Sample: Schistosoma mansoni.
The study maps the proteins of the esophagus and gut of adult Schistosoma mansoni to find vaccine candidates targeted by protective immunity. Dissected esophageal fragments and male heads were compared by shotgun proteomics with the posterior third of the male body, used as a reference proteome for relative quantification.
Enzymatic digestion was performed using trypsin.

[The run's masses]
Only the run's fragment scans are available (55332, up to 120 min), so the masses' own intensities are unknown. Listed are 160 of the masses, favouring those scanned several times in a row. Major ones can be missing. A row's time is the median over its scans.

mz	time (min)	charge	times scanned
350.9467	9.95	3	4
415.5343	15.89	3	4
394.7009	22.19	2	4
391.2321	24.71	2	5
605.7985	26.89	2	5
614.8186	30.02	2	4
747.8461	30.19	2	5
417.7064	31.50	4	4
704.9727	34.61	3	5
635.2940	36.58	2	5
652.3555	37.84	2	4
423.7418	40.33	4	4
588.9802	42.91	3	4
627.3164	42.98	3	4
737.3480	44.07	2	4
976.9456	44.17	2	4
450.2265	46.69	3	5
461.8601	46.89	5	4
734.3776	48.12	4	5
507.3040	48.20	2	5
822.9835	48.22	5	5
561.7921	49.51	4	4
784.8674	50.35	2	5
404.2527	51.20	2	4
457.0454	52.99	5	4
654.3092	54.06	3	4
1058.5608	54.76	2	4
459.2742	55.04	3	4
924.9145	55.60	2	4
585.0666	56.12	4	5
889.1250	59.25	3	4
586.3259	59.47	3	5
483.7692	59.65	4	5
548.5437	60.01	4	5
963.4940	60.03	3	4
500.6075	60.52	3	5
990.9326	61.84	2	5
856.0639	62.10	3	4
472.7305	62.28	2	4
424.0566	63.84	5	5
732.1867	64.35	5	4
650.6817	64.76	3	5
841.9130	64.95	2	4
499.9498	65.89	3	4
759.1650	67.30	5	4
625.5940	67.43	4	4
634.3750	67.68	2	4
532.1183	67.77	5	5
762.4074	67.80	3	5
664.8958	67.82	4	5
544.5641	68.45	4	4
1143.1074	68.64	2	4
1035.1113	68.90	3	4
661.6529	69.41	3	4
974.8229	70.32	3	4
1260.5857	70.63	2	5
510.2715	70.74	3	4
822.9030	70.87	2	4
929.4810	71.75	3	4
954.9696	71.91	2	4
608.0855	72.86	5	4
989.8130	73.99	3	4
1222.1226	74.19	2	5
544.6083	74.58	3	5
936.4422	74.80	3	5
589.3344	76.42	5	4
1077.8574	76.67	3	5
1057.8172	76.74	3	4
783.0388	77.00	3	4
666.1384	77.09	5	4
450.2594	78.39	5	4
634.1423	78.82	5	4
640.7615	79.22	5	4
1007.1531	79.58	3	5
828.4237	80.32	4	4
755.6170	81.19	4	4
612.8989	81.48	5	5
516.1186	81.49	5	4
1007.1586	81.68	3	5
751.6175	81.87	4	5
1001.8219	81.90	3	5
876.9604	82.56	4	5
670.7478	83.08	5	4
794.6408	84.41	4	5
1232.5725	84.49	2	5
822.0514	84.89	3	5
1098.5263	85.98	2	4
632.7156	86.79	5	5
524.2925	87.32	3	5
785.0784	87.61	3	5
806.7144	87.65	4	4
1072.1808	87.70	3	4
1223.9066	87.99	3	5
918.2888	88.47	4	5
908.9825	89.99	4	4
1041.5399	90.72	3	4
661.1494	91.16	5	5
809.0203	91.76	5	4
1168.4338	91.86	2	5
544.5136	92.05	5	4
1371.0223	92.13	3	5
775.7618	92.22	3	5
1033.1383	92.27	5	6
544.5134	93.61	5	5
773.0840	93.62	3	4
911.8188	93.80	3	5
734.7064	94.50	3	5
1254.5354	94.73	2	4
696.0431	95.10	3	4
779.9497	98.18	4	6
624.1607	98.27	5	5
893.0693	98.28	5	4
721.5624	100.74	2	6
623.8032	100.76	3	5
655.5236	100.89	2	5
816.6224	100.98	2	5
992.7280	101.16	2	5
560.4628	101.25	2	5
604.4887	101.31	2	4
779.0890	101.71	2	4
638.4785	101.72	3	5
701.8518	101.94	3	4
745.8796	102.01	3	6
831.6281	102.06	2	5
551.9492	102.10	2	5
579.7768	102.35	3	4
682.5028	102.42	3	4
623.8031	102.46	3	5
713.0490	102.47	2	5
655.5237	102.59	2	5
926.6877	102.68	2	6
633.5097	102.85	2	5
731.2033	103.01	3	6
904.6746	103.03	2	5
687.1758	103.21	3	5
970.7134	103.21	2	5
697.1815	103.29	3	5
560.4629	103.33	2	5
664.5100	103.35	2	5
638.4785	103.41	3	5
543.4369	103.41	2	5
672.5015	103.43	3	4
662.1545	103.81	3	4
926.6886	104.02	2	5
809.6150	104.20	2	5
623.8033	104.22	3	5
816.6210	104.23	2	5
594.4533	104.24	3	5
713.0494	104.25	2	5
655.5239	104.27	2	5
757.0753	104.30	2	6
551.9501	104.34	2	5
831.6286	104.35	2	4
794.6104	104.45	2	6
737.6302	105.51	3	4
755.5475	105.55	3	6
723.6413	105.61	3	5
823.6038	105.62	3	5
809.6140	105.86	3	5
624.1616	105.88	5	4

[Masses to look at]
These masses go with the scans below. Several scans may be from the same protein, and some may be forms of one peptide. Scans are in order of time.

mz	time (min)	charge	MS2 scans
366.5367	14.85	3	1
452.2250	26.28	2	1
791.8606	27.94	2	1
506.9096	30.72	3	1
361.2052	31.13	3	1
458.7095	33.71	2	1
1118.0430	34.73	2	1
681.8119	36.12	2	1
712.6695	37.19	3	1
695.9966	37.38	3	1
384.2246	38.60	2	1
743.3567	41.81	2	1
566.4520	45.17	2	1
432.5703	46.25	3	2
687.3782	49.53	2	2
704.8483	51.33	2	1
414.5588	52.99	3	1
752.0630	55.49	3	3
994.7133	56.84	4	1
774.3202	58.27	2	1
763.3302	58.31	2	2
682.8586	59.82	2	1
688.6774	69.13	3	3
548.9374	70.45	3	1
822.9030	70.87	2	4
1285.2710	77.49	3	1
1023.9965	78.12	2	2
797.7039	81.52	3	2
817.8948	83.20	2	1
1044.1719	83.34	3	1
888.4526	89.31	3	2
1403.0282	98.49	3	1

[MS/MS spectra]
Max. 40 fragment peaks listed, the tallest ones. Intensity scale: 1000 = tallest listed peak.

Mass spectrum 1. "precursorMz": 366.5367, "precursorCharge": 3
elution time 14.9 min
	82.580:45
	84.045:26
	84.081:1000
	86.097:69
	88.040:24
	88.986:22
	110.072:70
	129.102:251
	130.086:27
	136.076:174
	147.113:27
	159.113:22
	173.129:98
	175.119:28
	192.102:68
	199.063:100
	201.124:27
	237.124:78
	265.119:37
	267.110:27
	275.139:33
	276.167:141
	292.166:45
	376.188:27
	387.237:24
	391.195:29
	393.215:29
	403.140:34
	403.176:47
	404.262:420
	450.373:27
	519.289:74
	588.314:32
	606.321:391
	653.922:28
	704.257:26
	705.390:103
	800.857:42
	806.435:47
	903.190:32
Match: KYTVSDTRK
P(correct): 0.99
Lower-ranked matches: none
Protein: Large ribosomal subunit protein eL6 (G4VTG3)
Labelled peaks: Imm-K-NH3 84.081 | Imm-D 88.040 | y1-H2O 129.102 | y1-NH3 130.086 | Imm-Y 136.076 | y1 147.113 | b2-NH3 275.139 | b2 292.166 | b3-NH3 376.188 | y3-NH3 387.237 | b3 393.215 | y3 404.262 | y4 519.289 | y5-H2O 588.314 | y5 606.321 | y6 705.390 | y7 806.435

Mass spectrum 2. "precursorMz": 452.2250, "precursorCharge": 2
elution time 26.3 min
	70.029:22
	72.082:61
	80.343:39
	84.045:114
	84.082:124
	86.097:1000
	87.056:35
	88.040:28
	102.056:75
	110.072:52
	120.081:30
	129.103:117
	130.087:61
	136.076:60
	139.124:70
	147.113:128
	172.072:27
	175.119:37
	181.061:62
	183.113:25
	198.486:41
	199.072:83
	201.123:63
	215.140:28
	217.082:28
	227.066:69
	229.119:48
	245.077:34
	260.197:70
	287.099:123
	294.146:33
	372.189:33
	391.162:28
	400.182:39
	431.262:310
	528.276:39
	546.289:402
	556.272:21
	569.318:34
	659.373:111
Match: EDLDGNIK
P(correct): 0.99
Lower-ranked matches: none
Protein: Putative myosin light chain 1 (A0A3Q0KF84)
Labelled peaks: Imm-E-H2O 84.045 | Imm-K-NH3 84.082 | Imm-L/I 86.097 | Imm-N 87.056 | Imm-D 88.040 | a1 102.056 | y1-H2O 129.103 | y1-NH3 130.087 | y1 147.113 | GN internal 172.072 | DL-CO internal 201.123 | a2 217.082 | b2-H2O 227.066 | DL internal 229.119 | b2 245.077 | y2 260.197 | DGN internal 287.099 | LDGN internal 400.182 | y4 431.262 | y5-H2O 528.276 | y5 546.289 | y6 659.373

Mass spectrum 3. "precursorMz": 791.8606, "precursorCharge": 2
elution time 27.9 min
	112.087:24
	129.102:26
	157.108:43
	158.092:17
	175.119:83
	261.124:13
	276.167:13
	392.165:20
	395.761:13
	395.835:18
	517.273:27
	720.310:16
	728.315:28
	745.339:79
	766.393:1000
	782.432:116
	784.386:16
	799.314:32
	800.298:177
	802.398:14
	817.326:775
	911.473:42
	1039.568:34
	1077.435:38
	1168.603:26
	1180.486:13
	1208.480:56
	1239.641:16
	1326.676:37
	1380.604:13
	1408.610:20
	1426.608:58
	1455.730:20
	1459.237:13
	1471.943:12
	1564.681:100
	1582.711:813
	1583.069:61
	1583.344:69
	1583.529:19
Match: RPSSNC[Carbamidomethyl]DPYMVTR
P(correct): 0.99
Lower-ranked matches: none
Protein: Glutamine synthetase (G4V9E4)
Labelled peaks: Imm-R-NH3 112.087 | y1-H2O 157.108 | y1-NH3 158.092 | y1 175.119 | PY internal 261.124 | y2 276.167 | PYM internal 392.165 | y6 766.393 | b7-H2O 799.314 | b7-NH3 800.298 | b7 817.326 | b9 1077.435 | a10 1180.486 | b10 1208.480 | a12 1380.604 | b12 1408.610 | y12 1426.608 | precursor 1582.711
Likely also present: KESAEKEPAWGPVR, 2+, precursor 792.41. Ions: y7 782.432 | b7 802.398 | y8 911.473 | y9 1039.568 | y11 1239.641 | y12 1326.676 | y13 1455.730

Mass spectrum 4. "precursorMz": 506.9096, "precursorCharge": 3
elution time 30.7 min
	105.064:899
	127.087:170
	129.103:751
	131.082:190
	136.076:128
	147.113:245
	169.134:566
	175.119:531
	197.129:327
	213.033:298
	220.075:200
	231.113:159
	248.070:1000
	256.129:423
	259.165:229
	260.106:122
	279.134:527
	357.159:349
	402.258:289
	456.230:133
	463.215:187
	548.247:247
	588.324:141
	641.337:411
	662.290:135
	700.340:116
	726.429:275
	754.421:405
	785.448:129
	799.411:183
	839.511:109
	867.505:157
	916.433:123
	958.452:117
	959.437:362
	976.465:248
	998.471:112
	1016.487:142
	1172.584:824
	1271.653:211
Match: SC[Carbamidomethyl]VPVC[Carbamidomethyl]VEADARR
P(correct): 0.99
Lower-ranked matches: none
Protein: UPAR/Ly6 domain-containing protein (A0A3Q0KD07)
Labelled peaks: y1 175.119 | a2 220.075 | b2 248.070 | C[Carbamidomethyl]VP internal 357.159 | y3 402.258 | C[Carbamidomethyl]VPV internal 456.230 | y5 588.324 | y6-NH3 700.340 | y7-NH3 799.411 | y8-H2O 958.452 | y8-NH3 959.437 | y8 976.465 | y10 1172.584 | y11 1271.653

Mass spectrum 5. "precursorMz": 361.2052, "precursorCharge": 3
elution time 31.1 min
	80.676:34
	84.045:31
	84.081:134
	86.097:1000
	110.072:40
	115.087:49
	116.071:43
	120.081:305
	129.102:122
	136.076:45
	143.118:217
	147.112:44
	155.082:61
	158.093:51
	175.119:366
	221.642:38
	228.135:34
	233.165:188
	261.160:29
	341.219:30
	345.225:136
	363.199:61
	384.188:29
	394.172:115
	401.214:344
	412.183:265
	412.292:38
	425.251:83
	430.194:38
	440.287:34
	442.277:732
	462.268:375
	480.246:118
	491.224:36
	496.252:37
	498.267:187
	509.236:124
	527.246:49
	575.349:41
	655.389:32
Match: EGKDPLPGIR
P(correct): 0.99
Lower-ranked matches: none
Protein: Large ribosomal subunit protein eL6 (G4VTG3)
Labelled peaks: Imm-E-H2O 84.045 | Imm-K-NH3 84.081 | Imm-L/I 86.097 | PG internal 155.082 | y1-NH3 158.093 | y1 175.119 | y4++ 221.642 | y3 345.225 | b4-H2O 412.183 | y4-NH3 425.251 | b4 430.194 | y4 442.277 | b5-H2O 509.236 | b5 527.246

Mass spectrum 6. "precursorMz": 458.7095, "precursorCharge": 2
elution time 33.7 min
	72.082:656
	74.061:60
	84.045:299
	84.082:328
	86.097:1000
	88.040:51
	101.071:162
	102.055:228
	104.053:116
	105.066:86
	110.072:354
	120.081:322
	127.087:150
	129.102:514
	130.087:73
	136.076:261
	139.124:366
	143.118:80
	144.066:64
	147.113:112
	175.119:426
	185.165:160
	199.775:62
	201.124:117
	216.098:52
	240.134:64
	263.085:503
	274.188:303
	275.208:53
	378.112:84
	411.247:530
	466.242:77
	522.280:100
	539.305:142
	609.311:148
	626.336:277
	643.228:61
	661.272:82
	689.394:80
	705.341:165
Match: C[Pyro-carbamidomethyl]FSQHVR
P(correct): 0.75
Lower-ranked matches: none
Protein: Large ribosomal subunit protein eL6 (G4VTG3), if the peptide is right
Labelled peaks: Imm-V 72.082 | Imm-Q-NH3 84.045 | Imm-Q 101.071 | Imm-H 110.072 | Imm-F 120.081 | y1 175.119 | SQ internal 216.098 | a2 263.085 | y2 274.188 | b3 378.112 | y3 411.247 | y4-NH3 522.280 | y4 539.305 | y5-NH3 609.311 | y5 626.336 | b5 643.228

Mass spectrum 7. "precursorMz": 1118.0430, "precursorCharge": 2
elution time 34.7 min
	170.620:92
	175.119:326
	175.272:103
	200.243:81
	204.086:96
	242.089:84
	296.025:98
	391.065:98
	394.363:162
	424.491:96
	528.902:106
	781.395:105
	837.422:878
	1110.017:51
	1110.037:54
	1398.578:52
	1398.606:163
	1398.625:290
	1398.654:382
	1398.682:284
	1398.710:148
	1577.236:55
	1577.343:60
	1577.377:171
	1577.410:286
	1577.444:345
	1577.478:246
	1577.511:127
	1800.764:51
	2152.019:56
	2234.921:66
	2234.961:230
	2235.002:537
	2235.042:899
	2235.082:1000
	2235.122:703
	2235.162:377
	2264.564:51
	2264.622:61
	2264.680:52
Match: RLTGSHETSSINDFSSGVANR
P(correct): 0.60
Lower-ranked matches: none
Protein: Glutamine synthetase (G4V9E4), if the peptide is right
Labelled peaks: y1 175.119 | b7 781.395 | y8 837.422 | b13 1398.654 | precursor 2235.082

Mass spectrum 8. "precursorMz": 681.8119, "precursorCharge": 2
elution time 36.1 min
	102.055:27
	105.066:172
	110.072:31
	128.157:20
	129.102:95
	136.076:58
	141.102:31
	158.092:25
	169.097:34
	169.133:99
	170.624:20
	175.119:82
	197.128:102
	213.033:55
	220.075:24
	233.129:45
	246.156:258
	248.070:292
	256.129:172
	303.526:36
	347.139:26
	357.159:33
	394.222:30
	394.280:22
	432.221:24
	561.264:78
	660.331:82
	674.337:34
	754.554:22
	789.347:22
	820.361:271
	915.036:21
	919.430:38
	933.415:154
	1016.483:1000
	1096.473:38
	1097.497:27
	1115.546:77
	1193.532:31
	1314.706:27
Relative to scan 4, the neutral mass is about 156.10 Da lighter. Shared peaks include scan 4's b2 and y1. Shifted by that mass: that scan's y3 to 246.156 (y2 here), y5 to 432.221 (y4 here), y8 to 820.361 (y7 here), y10 to 1016.483 (y9 here), y11 to 1115.546 (y10 here).
Match: SC[Carbamidomethyl]VPVC[Carbamidomethyl]VEADAR
P(correct): 0.99
Lower-ranked matches: none
Protein: UPAR/Ly6 domain-containing protein (A0A3Q0KD07)
Labelled peaks: Imm-E 102.055 | y1-NH3 158.092 | VP-CO internal 169.133 | y1 175.119 | VP internal 197.128 | a2 220.075 | y2 246.156 | b2 248.070 | b3 347.139 | C[Carbamidomethyl]VP internal 357.159 | y4 432.221 | y5 561.264 | y6 660.331 | y7 820.361 | y8 919.430 | y9 1016.483 | y10 1115.546

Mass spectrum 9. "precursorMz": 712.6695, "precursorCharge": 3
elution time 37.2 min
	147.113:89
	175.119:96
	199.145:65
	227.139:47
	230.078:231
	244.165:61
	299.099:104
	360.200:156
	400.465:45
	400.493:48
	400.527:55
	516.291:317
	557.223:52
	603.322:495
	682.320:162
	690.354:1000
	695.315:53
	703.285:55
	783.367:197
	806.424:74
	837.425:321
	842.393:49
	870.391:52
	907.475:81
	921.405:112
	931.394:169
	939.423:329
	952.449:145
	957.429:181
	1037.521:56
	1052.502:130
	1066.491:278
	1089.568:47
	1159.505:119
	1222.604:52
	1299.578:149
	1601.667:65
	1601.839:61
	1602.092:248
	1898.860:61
Match: [Carbamidomethyl]-LTGSHETSSINDFSSGVANR
P(correct): 0.70
Lower-ranked matches: LTGSH[Carbamidomethyl]ETSSINDFSSGVANR (0.05)
Protein: Glutamine synthetase (G4V9E4), if the peptide is right
Labelled peaks under the best match: y1 175.119 | ND internal 230.078 | a2 244.165 | y3 360.200 | y5 516.291 | y6 603.322 | b6 682.320 | y7 690.354 | b7 783.367 | y8 837.425 | b8 870.391 | b9-H2O 939.423 | y9 952.449 | b9 957.429 | b10-H2O 1052.502 | y10 1066.491 | b12 1299.578

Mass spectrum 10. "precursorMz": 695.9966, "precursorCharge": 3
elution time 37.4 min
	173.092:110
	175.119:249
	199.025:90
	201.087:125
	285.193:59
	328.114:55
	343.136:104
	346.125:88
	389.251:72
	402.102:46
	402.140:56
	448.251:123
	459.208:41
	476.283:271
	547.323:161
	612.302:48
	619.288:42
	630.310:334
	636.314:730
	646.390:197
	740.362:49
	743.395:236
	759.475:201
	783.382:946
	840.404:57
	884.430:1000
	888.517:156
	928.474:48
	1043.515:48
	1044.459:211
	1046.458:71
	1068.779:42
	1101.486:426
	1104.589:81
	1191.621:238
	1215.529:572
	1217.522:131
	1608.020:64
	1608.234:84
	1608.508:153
Match: [Carbamidomethyl]-VKDTEIQNGC[Carbamidomethyl]TFC[Carbamidomethyl]STIR
P(correct): 0.70
Lower-ranked matches: none
Protein: UPAR/Ly6 domain-containing protein (A0A3Q0KD07), if the peptide is right
Labelled peaks: y1 175.119 | b2 285.193 | DTE-H2O internal 328.114 | DTE internal 346.125 | y3 389.251 | DTEI internal 459.208 | y4 476.283 | b5-H2O 612.302 | y5-NH3 619.288 | b5 630.310 | y5 636.314 | b6 743.395 | y6 783.382 | y7 884.430 | y8 1044.459 | y9 1101.486 | y10 1215.529

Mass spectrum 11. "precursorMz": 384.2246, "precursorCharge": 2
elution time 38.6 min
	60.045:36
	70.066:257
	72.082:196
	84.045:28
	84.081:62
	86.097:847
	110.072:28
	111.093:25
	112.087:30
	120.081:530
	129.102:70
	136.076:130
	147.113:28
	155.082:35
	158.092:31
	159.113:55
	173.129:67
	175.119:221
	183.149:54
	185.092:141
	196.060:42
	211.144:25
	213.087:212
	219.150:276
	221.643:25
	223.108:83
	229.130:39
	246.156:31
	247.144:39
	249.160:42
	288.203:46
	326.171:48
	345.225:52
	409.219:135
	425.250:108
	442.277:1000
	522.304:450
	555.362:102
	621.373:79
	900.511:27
Compared with scan 5, this peptide measures about 314.16 Da lighter. The peaks in common include that scan's y1, y3, y4 and y4++. Moved by the same mass: that scan's b5 to 213.087 (b2 here).
Match: DPLPGIR
P(correct): 0.99
Lower-ranked matches: none
Protein: Large ribosomal subunit protein eL6 (G4VTG3)
Labelled peaks: Imm-P 70.066 | Imm-L/I 86.097 | Imm-R-NH3 112.087 | PG internal 155.082 | y1-NH3 158.092 | y1 175.119 | PL-CO internal 183.149 | a2 185.092 | PL internal 211.144 | b2 213.087 | y4++ 221.643 | y2 288.203 | b3 326.171 | y3 345.225 | y4-NH3 425.250 | y4 442.277 | y5 555.362

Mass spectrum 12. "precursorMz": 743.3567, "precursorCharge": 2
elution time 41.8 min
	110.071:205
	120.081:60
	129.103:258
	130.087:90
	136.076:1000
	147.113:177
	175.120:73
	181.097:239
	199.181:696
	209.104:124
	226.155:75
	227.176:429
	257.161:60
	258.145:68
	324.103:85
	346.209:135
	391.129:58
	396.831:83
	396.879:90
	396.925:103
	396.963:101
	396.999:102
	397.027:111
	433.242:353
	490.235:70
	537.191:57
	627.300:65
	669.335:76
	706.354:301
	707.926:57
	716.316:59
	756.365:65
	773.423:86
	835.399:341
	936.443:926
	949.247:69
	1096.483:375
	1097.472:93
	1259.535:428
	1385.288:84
Match: LLYC[Carbamidomethyl]TEC[Carbamidomethyl]LSAQK
P(correct): 0.99
Lower-ranked matches: none
Protein: Vesicle transport protein USE1 (C4QE42)
Labelled peaks: y1-H2O 129.103 | y1-NH3 130.087 | Imm-Y 136.076 | y1 147.113 | a2 199.181 | b2 227.176 | y2-H2O 257.161 | y2-NH3 258.145 | YC[Carbamidomethyl] internal 324.103 | y3 346.209 | C[Carbamidomethyl]TE internal 391.129 | y4 433.242 | y6 706.354 | y7 835.399 | y8 936.443 | y9 1096.483 | y10 1259.535

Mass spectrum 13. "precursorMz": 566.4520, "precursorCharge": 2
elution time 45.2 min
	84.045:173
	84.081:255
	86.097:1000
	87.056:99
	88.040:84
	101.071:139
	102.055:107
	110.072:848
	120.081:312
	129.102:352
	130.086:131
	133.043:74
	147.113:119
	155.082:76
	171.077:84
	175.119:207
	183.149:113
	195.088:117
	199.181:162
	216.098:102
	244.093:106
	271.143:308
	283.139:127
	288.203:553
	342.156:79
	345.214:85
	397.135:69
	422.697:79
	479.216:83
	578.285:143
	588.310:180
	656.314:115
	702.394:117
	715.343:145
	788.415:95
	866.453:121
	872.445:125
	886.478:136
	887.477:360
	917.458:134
Match: unidentified

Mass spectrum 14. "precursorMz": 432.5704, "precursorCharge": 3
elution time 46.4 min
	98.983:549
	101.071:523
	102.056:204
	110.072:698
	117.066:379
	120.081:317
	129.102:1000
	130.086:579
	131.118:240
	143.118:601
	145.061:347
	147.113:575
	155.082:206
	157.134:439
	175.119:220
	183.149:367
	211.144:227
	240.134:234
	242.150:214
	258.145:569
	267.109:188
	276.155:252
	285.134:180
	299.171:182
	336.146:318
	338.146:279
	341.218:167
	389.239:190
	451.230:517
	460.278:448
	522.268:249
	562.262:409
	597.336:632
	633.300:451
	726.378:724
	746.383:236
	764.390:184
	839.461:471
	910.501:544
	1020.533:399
Match: SGLQAIEHAIEK
P(correct): 0.99
Lower-ranked matches: none
Protein: Glutamine synthetase (G4V9E4)
Labelled peaks: Imm-Q 101.071 | Imm-E 102.056 | Imm-H 110.072 | a2 117.066 | y1-H2O 129.102 | y1-NH3 130.086 | b2 145.061 | y1 147.113 | b3-H2O 240.134 | LQ internal 242.150 | b3 258.145 | EH internal 267.109 | y2 276.155 | y5++ 299.171 | EHA internal 338.146 | y3 389.239 | AIEH internal 451.230 | y4 460.278 | y5 597.336 | y6 726.378 | y7 839.461 | y8 910.501

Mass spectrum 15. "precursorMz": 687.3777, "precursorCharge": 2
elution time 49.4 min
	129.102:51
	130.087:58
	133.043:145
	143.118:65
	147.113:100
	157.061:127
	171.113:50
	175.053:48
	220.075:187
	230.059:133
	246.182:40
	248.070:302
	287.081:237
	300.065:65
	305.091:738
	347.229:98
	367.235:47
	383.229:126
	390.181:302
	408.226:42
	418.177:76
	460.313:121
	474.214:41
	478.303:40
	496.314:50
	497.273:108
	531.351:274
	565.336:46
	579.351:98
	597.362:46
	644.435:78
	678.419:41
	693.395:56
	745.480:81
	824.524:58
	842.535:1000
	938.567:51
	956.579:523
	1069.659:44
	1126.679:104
Match: C[Carbamidomethyl]SGINPTIALTVK
P(correct): 0.99
Lower-ranked matches: none
Protein: Putative myosin light chain 1 (A0A3Q0KF84)
Labelled peaks: y1-H2O 129.102 | y1-NH3 130.087 | a1 133.043 | GI-CO internal 143.118 | y1 147.113 | GI internal 171.113 | a2 220.075 | b2-H2O 230.059 | y2 246.182 | b2 248.070 | b3-H2O 287.081 | b3 305.091 | y3 347.229 | PTIA internal 383.229 | a4 390.181 | b4 418.177 | y4 460.313 | PTIAL internal 496.314 | y5 531.351 | PTIALT internal 597.362 | y6 644.435 | y7 745.480 | y8-H2O 824.524 | y8 842.535 | y9-H2O 938.567 | y9 956.579 | y10 1069.659 | y11 1126.679

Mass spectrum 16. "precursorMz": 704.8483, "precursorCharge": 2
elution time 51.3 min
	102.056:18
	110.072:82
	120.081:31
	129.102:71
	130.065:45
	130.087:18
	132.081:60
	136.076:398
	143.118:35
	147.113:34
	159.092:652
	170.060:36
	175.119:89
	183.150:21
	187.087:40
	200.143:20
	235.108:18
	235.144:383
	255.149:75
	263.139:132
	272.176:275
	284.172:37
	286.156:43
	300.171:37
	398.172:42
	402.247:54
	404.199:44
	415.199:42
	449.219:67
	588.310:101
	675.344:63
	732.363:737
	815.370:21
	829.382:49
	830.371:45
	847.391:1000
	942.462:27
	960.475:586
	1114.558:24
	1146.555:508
Match: YVWIDGSGENLR
P(correct): 0.99
Lower-ranked matches: none
Protein: Glutamine synthetase (G4V9E4)
Labelled peaks: Imm-E 102.056 | Imm-Y 136.076 | Imm-W 159.092 | y1 175.119 | a2 235.144 | b2 263.139 | WI-CO internal 272.176 | VW internal 286.156 | WI internal 300.171 | y3 402.247 | WID internal 415.199 | b3 449.219 | y5 588.310 | y6 675.344 | y7 732.363 | y8-H2O 829.382 | y8-NH3 830.371 | y8 847.391 | y9-H2O 942.462 | y9 960.475 | y10 1146.555

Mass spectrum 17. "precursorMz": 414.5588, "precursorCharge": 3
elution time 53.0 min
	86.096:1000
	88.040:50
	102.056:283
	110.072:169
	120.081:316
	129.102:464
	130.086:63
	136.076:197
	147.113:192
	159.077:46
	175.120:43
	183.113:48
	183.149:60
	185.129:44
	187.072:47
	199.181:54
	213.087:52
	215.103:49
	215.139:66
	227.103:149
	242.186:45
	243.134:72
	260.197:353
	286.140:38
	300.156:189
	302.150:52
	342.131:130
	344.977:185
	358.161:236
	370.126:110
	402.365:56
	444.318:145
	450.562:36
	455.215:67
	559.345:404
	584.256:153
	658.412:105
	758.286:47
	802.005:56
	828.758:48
Match: LEDPEVDAILK
P(correct): 0.99
Lower-ranked matches: none
Protein: Putative myosin light chain 1 (A0A3Q0KF84)
Labelled peaks: Imm-L/I 86.096 | Imm-D 88.040 | Imm-E 102.056 | y1-H2O 129.102 | y1-NH3 130.086 | y1 147.113 | DA-CO internal 159.077 | AI internal 185.129 | DA internal 187.072 | DP internal 213.087 | VD internal 215.103 | a2 215.139 | PE internal 227.103 | y2-H2O 242.186 | b2 243.134 | y2 260.197 | VDA internal 286.140 | DAI internal 300.156 | EDP internal 342.131 | b3 358.161 | y4 444.318 | b4 455.215 | y5 559.345 | b5 584.256 | y6 658.412

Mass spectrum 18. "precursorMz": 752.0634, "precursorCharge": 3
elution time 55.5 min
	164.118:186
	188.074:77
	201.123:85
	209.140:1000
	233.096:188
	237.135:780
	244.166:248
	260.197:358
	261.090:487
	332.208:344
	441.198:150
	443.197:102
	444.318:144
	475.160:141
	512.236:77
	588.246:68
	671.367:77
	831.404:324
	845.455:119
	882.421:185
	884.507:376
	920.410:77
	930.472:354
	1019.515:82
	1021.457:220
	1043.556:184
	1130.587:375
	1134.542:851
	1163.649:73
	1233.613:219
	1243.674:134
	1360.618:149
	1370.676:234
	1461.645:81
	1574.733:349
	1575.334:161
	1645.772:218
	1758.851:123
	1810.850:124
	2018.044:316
Compared with scan 17, this peptide measures about 1012.51 Da heavier. The peaks in common include that scan's y2 and y4. Shifted by that mass: that scan's b3 to 1370.676 (b12 here).
Match: HVLTGYGERLEDPEVDAILK
P(correct): 0.60
Lower-ranked matches: none
Protein: Putative myosin light chain 1 (A0A3Q0KF84), if the peptide is right
Labelled peaks: a2 209.140 | b2 237.135 | y2 260.197 | b3-H2O 332.208 | DPEV internal 441.198 | y4 444.318 | PEVDA internal 512.236 | y8 884.507 | b12 1370.676 | b16 1810.850 | y18 2018.044

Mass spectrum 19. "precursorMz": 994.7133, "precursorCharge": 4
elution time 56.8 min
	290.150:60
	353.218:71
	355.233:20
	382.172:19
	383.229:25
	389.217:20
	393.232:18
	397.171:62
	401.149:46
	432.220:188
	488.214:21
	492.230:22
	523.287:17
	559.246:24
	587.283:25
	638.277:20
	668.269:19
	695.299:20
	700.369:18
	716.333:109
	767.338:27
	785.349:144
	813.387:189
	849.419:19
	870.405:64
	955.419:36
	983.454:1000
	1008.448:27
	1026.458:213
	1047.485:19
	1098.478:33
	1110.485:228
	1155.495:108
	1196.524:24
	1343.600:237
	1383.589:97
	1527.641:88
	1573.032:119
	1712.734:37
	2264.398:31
Match: unassigned

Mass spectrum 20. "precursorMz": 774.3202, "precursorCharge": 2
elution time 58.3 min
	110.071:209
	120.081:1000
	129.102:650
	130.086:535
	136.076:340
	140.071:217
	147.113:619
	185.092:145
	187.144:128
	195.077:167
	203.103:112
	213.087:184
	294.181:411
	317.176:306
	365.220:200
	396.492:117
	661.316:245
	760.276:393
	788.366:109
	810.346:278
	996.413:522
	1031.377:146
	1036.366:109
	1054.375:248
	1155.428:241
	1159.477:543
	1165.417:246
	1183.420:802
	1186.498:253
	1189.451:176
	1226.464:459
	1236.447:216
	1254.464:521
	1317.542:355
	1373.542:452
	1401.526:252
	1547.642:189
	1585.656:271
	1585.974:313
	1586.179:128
Match: ETGTYADYMEAFK + a sodium ion in place of a proton (+21.982 Da) (site open)
P(correct): 0.90
Lower-ranked matches: none
Protein: Putative myosin light chain 1 (A0A3Q0KF84)
Labelled peaks: Imm-F 120.081 | y1-H2O 129.102 | y1-NH3 130.086 | Imm-Y 136.076 | y1 147.113 | a2 203.103 | b2-H2O 213.087 | y2 294.181 | y3 365.220 | b7 760.276 | y6 788.366 | y8 996.413 | b9-H2O 1036.366 | b9 1054.375 | a10 1155.428 | y9 1159.477 | b10-H2O 1165.417 | b10 1183.420 | a11 1226.464 | b11-H2O 1236.447 | b11 1254.464 | y11 1317.542 | a12 1373.542 | b12 1401.526 | precursor 1547.642

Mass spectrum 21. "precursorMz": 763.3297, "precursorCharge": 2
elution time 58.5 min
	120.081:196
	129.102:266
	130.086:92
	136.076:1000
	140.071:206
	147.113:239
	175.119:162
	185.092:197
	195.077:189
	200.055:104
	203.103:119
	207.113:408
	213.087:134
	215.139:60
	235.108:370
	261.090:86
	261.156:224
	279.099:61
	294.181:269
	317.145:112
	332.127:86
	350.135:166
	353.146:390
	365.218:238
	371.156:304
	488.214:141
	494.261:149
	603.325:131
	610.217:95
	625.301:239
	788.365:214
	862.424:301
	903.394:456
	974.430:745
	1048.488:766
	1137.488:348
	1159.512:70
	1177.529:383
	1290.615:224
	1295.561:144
Compared with scan 20, this peptide measures about 21.98 Da lighter. Recurring here: that scan's y1, y2, y3 and y6. Shifted by that mass: scan 20's y8 to 974.430, y9 to 1137.488, y11 to 1295.561.
Match: ETGTYADYMEAFK
P(correct): 0.99
Lower-ranked matches: none
Protein: Putative myosin light chain 1 (A0A3Q0KF84)
Labelled peaks: Imm-F 120.081 | y1-H2O 129.102 | y1-NH3 130.086 | Imm-Y 136.076 | y1 147.113 | a2 203.103 | YA-CO internal 207.113 | b2-H2O 213.087 | YA internal 235.108 | ME internal 261.090 | DY internal 279.099 | y2 294.181 | MEA internal 332.127 | YAD internal 350.135 | y3 365.218 | b4-H2O 371.156 | y4 494.261 | y5 625.301 | y6 788.365 | y7 903.394 | y8 974.430 | y9 1137.488 | y11 1295.561

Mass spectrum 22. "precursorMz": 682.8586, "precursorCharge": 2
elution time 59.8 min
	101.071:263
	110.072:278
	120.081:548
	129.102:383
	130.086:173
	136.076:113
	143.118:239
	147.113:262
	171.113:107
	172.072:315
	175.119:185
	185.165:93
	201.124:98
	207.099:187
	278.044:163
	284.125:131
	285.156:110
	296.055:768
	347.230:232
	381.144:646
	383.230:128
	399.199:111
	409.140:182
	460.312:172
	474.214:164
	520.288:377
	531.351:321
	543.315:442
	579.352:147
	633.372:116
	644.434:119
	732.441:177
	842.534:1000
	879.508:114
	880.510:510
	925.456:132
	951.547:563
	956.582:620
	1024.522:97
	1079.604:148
Compared with scan 15, the neutral mass is about 9.04 Da lighter. Recurring here: scan 15's y1, y3, y4, y5, y6, y8 and y9. Shifted by that mass: that scan's b3 to 296.055, b4 to 409.140.
Match: C[Trioxidation]SGINPTIALTVK
P(correct): 0.85
Lower-ranked matches: none
Protein: Putative myosin light chain 1 (A0A3Q0KF84)
Labelled peaks: y1-H2O 129.102 | y1-NH3 130.086 | y1 147.113 | b3-H2O 278.044 | GIN internal 285.156 | b3 296.055 | y3 347.230 | a4 381.144 | PTIA internal 383.230 | b4 409.140 | y4 460.312 | y5 531.351 | y6 644.434 | y8 842.534 | y9 956.582

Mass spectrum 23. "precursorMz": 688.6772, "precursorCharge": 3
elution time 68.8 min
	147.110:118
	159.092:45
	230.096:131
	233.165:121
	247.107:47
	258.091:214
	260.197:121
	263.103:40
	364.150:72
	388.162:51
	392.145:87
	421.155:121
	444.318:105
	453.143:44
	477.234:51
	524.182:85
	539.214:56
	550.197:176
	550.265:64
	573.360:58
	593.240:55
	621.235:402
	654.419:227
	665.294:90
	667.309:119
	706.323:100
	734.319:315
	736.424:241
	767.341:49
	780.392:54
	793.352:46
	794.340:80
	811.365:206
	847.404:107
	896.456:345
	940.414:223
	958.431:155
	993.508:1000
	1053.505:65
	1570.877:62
Match: QYKFDEFLPC[Carbamidomethyl]YEAILK
P(correct): 0.99
Lower-ranked matches: none
Protein: Putative myosin light chain 1 (A0A3Q0KF84)
Labelled peaks: y1 147.110 | PC[Carbamidomethyl]-CO internal 230.096 | PC[Carbamidomethyl] internal 258.091 | y2 260.197 | FD internal 263.103 | YEA internal 364.150 | FDE internal 392.145 | PC[Carbamidomethyl]Y internal 421.155 | y4 444.318 | C[Carbamidomethyl]YE internal 453.143 | YEAI internal 477.234 | C[Carbamidomethyl]YEA internal 524.182 | FDEF internal 539.214 | PC[Carbamidomethyl]YE internal 550.197 | b4-NH3 550.265 | y5 573.360 | PC[Carbamidomethyl]YEA internal 621.235 | b5-NH3 665.294 | PC[Carbamidomethyl]YEAI internal 734.319 | y6 736.424 | b6-H2O 793.352 | b6-NH3 794.340 | b6 811.365 | y7 896.456 | b7-H2O 940.414 | b7 958.431 | y8 993.508 | b8-H2O 1053.505

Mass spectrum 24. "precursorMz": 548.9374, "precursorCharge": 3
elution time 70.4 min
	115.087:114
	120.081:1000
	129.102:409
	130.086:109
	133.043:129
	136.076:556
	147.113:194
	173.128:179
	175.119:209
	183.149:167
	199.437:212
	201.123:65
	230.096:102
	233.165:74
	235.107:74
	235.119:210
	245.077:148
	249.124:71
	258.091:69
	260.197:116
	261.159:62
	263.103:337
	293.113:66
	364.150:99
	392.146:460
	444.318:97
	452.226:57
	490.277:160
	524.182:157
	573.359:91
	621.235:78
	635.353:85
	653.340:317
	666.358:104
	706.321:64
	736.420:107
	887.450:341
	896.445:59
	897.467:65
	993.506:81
Compared with scan 23, the neutral mass is about 419.22 Da lighter. The peaks in common include scan 23's y1, y2, y4, y5, y6 and y8. Moved by the same mass: scan 23's b6 to 392.146 (b3 here).
Match: FDEFLPC[Carbamidomethyl]YEAILK
P(correct): 0.99
Lower-ranked matches: none
Protein: Putative myosin light chain 1 (A0A3Q0KF84)
Labelled peaks: Imm-F 120.081 | y1-H2O 129.102 | y1-NH3 130.086 | Imm-C(cam) 133.043 | Imm-Y 136.076 | y1 147.113 | PC[Carbamidomethyl]-CO internal 230.096 | FL-CO internal 233.165 | a2 235.107 | DE internal 245.077 | PC[Carbamidomethyl] internal 258.091 | y2 260.197 | FL internal 261.159 | b2 263.103 | YE internal 293.113 | a3 364.150 | b3 392.146 | y4 444.318 | C[Carbamidomethyl]YEA internal 524.182 | y5 573.359 | PC[Carbamidomethyl]YEA internal 621.235 | y6 736.420 | y8 993.506

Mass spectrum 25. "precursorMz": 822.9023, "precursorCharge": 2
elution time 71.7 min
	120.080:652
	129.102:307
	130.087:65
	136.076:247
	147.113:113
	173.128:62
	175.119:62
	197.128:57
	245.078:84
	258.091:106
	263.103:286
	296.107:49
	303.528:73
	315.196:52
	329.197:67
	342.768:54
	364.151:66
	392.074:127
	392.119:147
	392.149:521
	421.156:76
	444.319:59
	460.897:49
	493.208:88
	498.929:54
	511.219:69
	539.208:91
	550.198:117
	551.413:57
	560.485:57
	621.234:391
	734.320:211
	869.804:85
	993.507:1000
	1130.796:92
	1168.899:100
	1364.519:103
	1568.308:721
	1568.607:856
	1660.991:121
Same neutral mass as scan 24, in a different charge state. The peaks in common include scan 24's b2, b3, y1, y4 and y8.
Match: FDEFLPC[Carbamidomethyl]YEAILK
P(correct): 0.99
Lower-ranked matches: none
Protein: Putative myosin light chain 1 (A0A3Q0KF84)
Labelled peaks: Imm-F 120.080 | y1-H2O 129.102 | y1-NH3 130.087 | Imm-Y 136.076 | y1 147.113 | DE internal 245.078 | PC[Carbamidomethyl] internal 258.091 | b2 263.103 | a3 364.151 | b3 392.149 | PC[Carbamidomethyl]Y internal 421.156 | y4 444.319 | a4 511.219 | b4 539.208 | PC[Carbamidomethyl]YE internal 550.198 | PC[Carbamidomethyl]YEA internal 621.234 | PC[Carbamidomethyl]YEAI internal 734.320 | y8 993.507

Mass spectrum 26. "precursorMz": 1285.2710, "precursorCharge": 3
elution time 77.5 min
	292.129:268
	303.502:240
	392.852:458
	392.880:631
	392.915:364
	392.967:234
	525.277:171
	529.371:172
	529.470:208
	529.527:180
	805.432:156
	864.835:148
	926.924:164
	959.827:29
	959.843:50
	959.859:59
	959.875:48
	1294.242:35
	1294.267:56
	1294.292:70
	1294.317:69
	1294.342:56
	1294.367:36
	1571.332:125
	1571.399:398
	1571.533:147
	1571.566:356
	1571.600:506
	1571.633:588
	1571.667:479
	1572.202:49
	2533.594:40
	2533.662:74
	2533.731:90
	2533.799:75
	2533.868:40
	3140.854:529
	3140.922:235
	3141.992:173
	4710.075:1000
Match: no reliable match

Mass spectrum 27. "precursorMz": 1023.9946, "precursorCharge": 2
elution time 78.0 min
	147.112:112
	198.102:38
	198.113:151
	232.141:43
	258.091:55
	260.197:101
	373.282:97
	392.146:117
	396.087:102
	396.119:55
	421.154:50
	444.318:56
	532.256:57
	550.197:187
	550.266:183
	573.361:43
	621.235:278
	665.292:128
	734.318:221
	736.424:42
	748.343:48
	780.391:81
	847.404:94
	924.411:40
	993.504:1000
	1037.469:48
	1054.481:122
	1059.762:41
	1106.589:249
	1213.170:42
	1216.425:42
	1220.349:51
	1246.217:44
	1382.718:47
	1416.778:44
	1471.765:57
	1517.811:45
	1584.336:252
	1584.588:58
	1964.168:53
Relative to scan 23, this peptide measures about 17.04 Da lighter. The peaks in common include scan 23's y1, y2, y4, y5, y6 and y8.
Match: [Gln->pyro-Glu]-QYKFDEFLPC[Carbamidomethyl]YEAILK
P(correct): 0.99
Lower-ranked matches: none
Protein: Putative myosin light chain 1 (A0A3Q0KF84)
Labelled peaks: y1 147.112 | PC[Carbamidomethyl] internal 258.091 | y2 260.197 | y3 373.282 | FDE internal 392.146 | PC[Carbamidomethyl]Y internal 421.154 | y4 444.318 | b4-H2O 532.256 | PC[Carbamidomethyl]YE internal 550.197 | b4 550.266 | y5 573.361 | PC[Carbamidomethyl]YEA internal 621.235 | b5 665.292 | PC[Carbamidomethyl]YEAI internal 734.318 | y6 736.424 | y8 993.504 | b8-NH3 1037.469 | b8 1054.481 | y9 1106.589 | y11 1382.718

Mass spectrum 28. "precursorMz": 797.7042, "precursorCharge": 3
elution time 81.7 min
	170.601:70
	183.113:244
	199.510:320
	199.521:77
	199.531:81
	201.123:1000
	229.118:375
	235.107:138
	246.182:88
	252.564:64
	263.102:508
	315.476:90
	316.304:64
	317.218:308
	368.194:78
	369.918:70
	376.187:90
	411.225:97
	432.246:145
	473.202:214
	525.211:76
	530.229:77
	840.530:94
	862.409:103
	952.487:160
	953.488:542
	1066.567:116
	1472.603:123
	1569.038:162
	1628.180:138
Match: EVFDLFDFWDGRDGM[Oxidation]IDAVK
P(correct): 0.90
Lower-ranked matches: none
Protein: Putative myosin light chain 1 (A0A3Q0KF84)
Labelled peaks: a2 201.123 | b2 229.118 | y2 246.182 | y3 317.218 | b3 376.187 | y4 432.246 | b4-H2O 473.202

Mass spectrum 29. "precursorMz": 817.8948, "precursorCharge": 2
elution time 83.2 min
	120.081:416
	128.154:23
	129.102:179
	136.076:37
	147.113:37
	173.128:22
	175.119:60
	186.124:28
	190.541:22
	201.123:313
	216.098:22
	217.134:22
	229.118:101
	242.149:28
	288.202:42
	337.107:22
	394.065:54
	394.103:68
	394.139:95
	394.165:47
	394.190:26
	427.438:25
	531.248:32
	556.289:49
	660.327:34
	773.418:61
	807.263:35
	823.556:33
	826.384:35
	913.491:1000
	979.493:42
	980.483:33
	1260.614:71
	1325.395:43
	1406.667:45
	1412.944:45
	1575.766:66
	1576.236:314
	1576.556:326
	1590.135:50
Match: DIFGSSDPFLAFYR
P(correct): 0.85
Lower-ranked matches: none
Protein: Copine-3 (A0A3Q0KGJ6)
Labelled peaks: Imm-F 120.081 | Imm-Y 136.076 | y1 175.119 | a2 201.123 | b2 229.118 | y4 556.289 | y7 913.491 | y12 1406.667

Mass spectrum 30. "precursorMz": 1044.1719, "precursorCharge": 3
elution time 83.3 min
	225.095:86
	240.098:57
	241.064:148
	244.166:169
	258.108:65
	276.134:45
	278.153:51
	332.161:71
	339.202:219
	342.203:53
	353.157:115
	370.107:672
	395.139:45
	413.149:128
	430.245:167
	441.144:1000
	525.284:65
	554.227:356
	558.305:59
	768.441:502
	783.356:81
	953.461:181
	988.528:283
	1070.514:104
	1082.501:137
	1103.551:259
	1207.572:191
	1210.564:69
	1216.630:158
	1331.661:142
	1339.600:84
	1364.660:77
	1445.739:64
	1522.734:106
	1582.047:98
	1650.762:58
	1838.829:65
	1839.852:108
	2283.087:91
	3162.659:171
Match: SHQPWFGIEQEYALLDIDGYPLQWPK
P(correct): 0.90
Lower-ranked matches: none
Protein: Glutamine synthetase (G4V9E4)
Labelled peaks: b2 225.095 | y2 244.166 | PLQ internal 339.202 | LLD internal 342.203 | b3 353.157 | y3 430.245 | PLQW internal 525.284 | y4 558.305 | y6 768.441 | b6 783.356 | b8 953.461 | y8 988.528 | b9 1082.501 | y9 1103.551 | b10 1210.564 | y10 1216.630 | y11 1331.661 | b11 1339.600

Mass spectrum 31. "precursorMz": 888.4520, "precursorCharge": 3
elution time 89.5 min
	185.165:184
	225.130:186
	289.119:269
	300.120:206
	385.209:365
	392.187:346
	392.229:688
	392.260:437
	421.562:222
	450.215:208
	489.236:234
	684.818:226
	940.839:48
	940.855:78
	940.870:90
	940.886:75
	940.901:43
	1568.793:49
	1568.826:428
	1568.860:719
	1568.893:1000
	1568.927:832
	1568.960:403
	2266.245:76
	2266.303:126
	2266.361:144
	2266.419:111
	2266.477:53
Match: not identified

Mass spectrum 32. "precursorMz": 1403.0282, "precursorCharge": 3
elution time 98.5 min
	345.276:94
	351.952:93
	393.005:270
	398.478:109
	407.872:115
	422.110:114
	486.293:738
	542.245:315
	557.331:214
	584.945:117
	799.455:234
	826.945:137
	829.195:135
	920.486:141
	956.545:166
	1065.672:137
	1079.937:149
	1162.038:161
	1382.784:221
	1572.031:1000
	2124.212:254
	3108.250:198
Match: unidentified

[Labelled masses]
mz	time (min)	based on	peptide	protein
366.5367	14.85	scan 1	KYTVSDTRK	Large ribosomal subunit protein eL6 (G4VTG3)
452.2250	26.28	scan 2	EDLDGNIK	Putative myosin light chain 1 (A0A3Q0KF84)
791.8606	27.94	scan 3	RPSSNC[Carbamidomethyl]DPYMVTR	Glutamine synthetase (G4V9E4)
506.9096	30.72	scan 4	SC[Carbamidomethyl]VPVC[Carbamidomethyl]VEADARR	UPAR/Ly6 domain-containing protein (A0A3Q0KD07)
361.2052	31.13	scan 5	EGKDPLPGIR	Large ribosomal subunit protein eL6 (G4VTG3)
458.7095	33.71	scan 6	C[Pyro-carbamidomethyl]FSQHVR (uncertain)	Large ribosomal subunit protein eL6 (G4VTG3), if the peptide is right
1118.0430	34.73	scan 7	RLTGSHETSSINDFSSGVANR (uncertain)	Glutamine synthetase (G4V9E4), if the peptide is right
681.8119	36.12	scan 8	SC[Carbamidomethyl]VPVC[Carbamidomethyl]VEADAR	UPAR/Ly6 domain-containing protein (A0A3Q0KD07)
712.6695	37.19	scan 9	[Carbamidomethyl]-LTGSHETSSINDFSSGVANR (uncertain)	Glutamine synthetase (G4V9E4), if the peptide is right
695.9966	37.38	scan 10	[Carbamidomethyl]-VKDTEIQNGC[Carbamidomethyl]TFC[Carbamidomethyl]STIR (uncertain)	UPAR/Ly6 domain-containing protein (A0A3Q0KD07), if the peptide is right
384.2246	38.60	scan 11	DPLPGIR	Large ribosomal subunit protein eL6 (G4VTG3)
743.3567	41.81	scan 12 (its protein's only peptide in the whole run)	LLYC[Carbamidomethyl]TEC[Carbamidomethyl]LSAQK	Vesicle transport protein USE1 (C4QE42) (rests on one peptide)
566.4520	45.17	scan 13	unassigned	-
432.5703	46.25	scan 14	SGLQAIEHAIEK	Glutamine synthetase (G4V9E4)
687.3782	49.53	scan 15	C[Carbamidomethyl]SGINPTIALTVK	Putative myosin light chain 1 (A0A3Q0KF84)
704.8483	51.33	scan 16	YVWIDGSGENLR	Glutamine synthetase (G4V9E4)
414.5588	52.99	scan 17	LEDPEVDAILK	Putative myosin light chain 1 (A0A3Q0KF84)
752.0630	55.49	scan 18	HVLTGYGERLEDPEVDAILK (uncertain)	Putative myosin light chain 1 (A0A3Q0KF84), if the peptide is right
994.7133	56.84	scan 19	unassigned	-
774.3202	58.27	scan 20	ETGTYADYMEAFK, carrying a sodium ion in place of a proton (+21.982 Da) at an undetermined site	Putative myosin light chain 1 (A0A3Q0KF84)
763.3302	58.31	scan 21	ETGTYADYMEAFK	Putative myosin light chain 1 (A0A3Q0KF84)
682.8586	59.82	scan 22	C[Trioxidation]SGINPTIALTVK	Putative myosin light chain 1 (A0A3Q0KF84)
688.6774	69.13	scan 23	QYKFDEFLPC[Carbamidomethyl]YEAILK	Putative myosin light chain 1 (A0A3Q0KF84)
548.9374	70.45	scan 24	FDEFLPC[Carbamidomethyl]YEAILK	Putative myosin light chain 1 (A0A3Q0KF84)
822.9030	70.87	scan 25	FDEFLPC[Carbamidomethyl]YEAILK	Putative myosin light chain 1 (A0A3Q0KF84)
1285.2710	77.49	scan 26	unassigned	-
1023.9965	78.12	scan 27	[Gln->pyro-Glu]-QYKFDEFLPC[Carbamidomethyl]YEAILK	Putative myosin light chain 1 (A0A3Q0KF84)
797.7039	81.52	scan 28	EVFDLFDFWDGRDGM[Oxidation]IDAVK	Putative myosin light chain 1 (A0A3Q0KF84)
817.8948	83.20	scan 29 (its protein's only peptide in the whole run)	DIFGSSDPFLAFYR	Copine-3 (A0A3Q0KGJ6) (rests on one peptide)
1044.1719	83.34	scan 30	SHQPWFGIEQEYALLDIDGYPLQWPK	Glutamine synthetase (G4V9E4)
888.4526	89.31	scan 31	unassigned	-
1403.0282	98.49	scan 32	unassigned	-

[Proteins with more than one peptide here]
- Scans 1, 5 and 11: 3 peptides of Large ribosomal subunit protein eL6 (G4VTG3). These scans cover residues 35-44 and 186-194 of its 238 residues. Scan 6 may belong here too.
- Scans 2, 15, 17, 20, 21, 22, 23, 24, 25, 27 and 28: 7 peptides of Putative myosin light chain 1 (A0A3Q0KF84). These scans cover residues 14-33, 40-52, 63-78, 81-93, 119-129 and 135-142 of its 156 residues. Scan 18 may belong here too.
- Scans 3, 14, 16 and 30: 4 peptides of Glutamine synthetase (G4V9E4). These scans cover residues 32-43, 128-153, 268-279 and 344-356 of its 364 residues. Scans 7 and 9 may belong here too.
- Scans 4 and 8: 2 peptides of UPAR/Ly6 domain-containing protein (A0A3Q0KD07). These scans cover residues 71-83 of its 126 residues. Scan 10 may belong here too.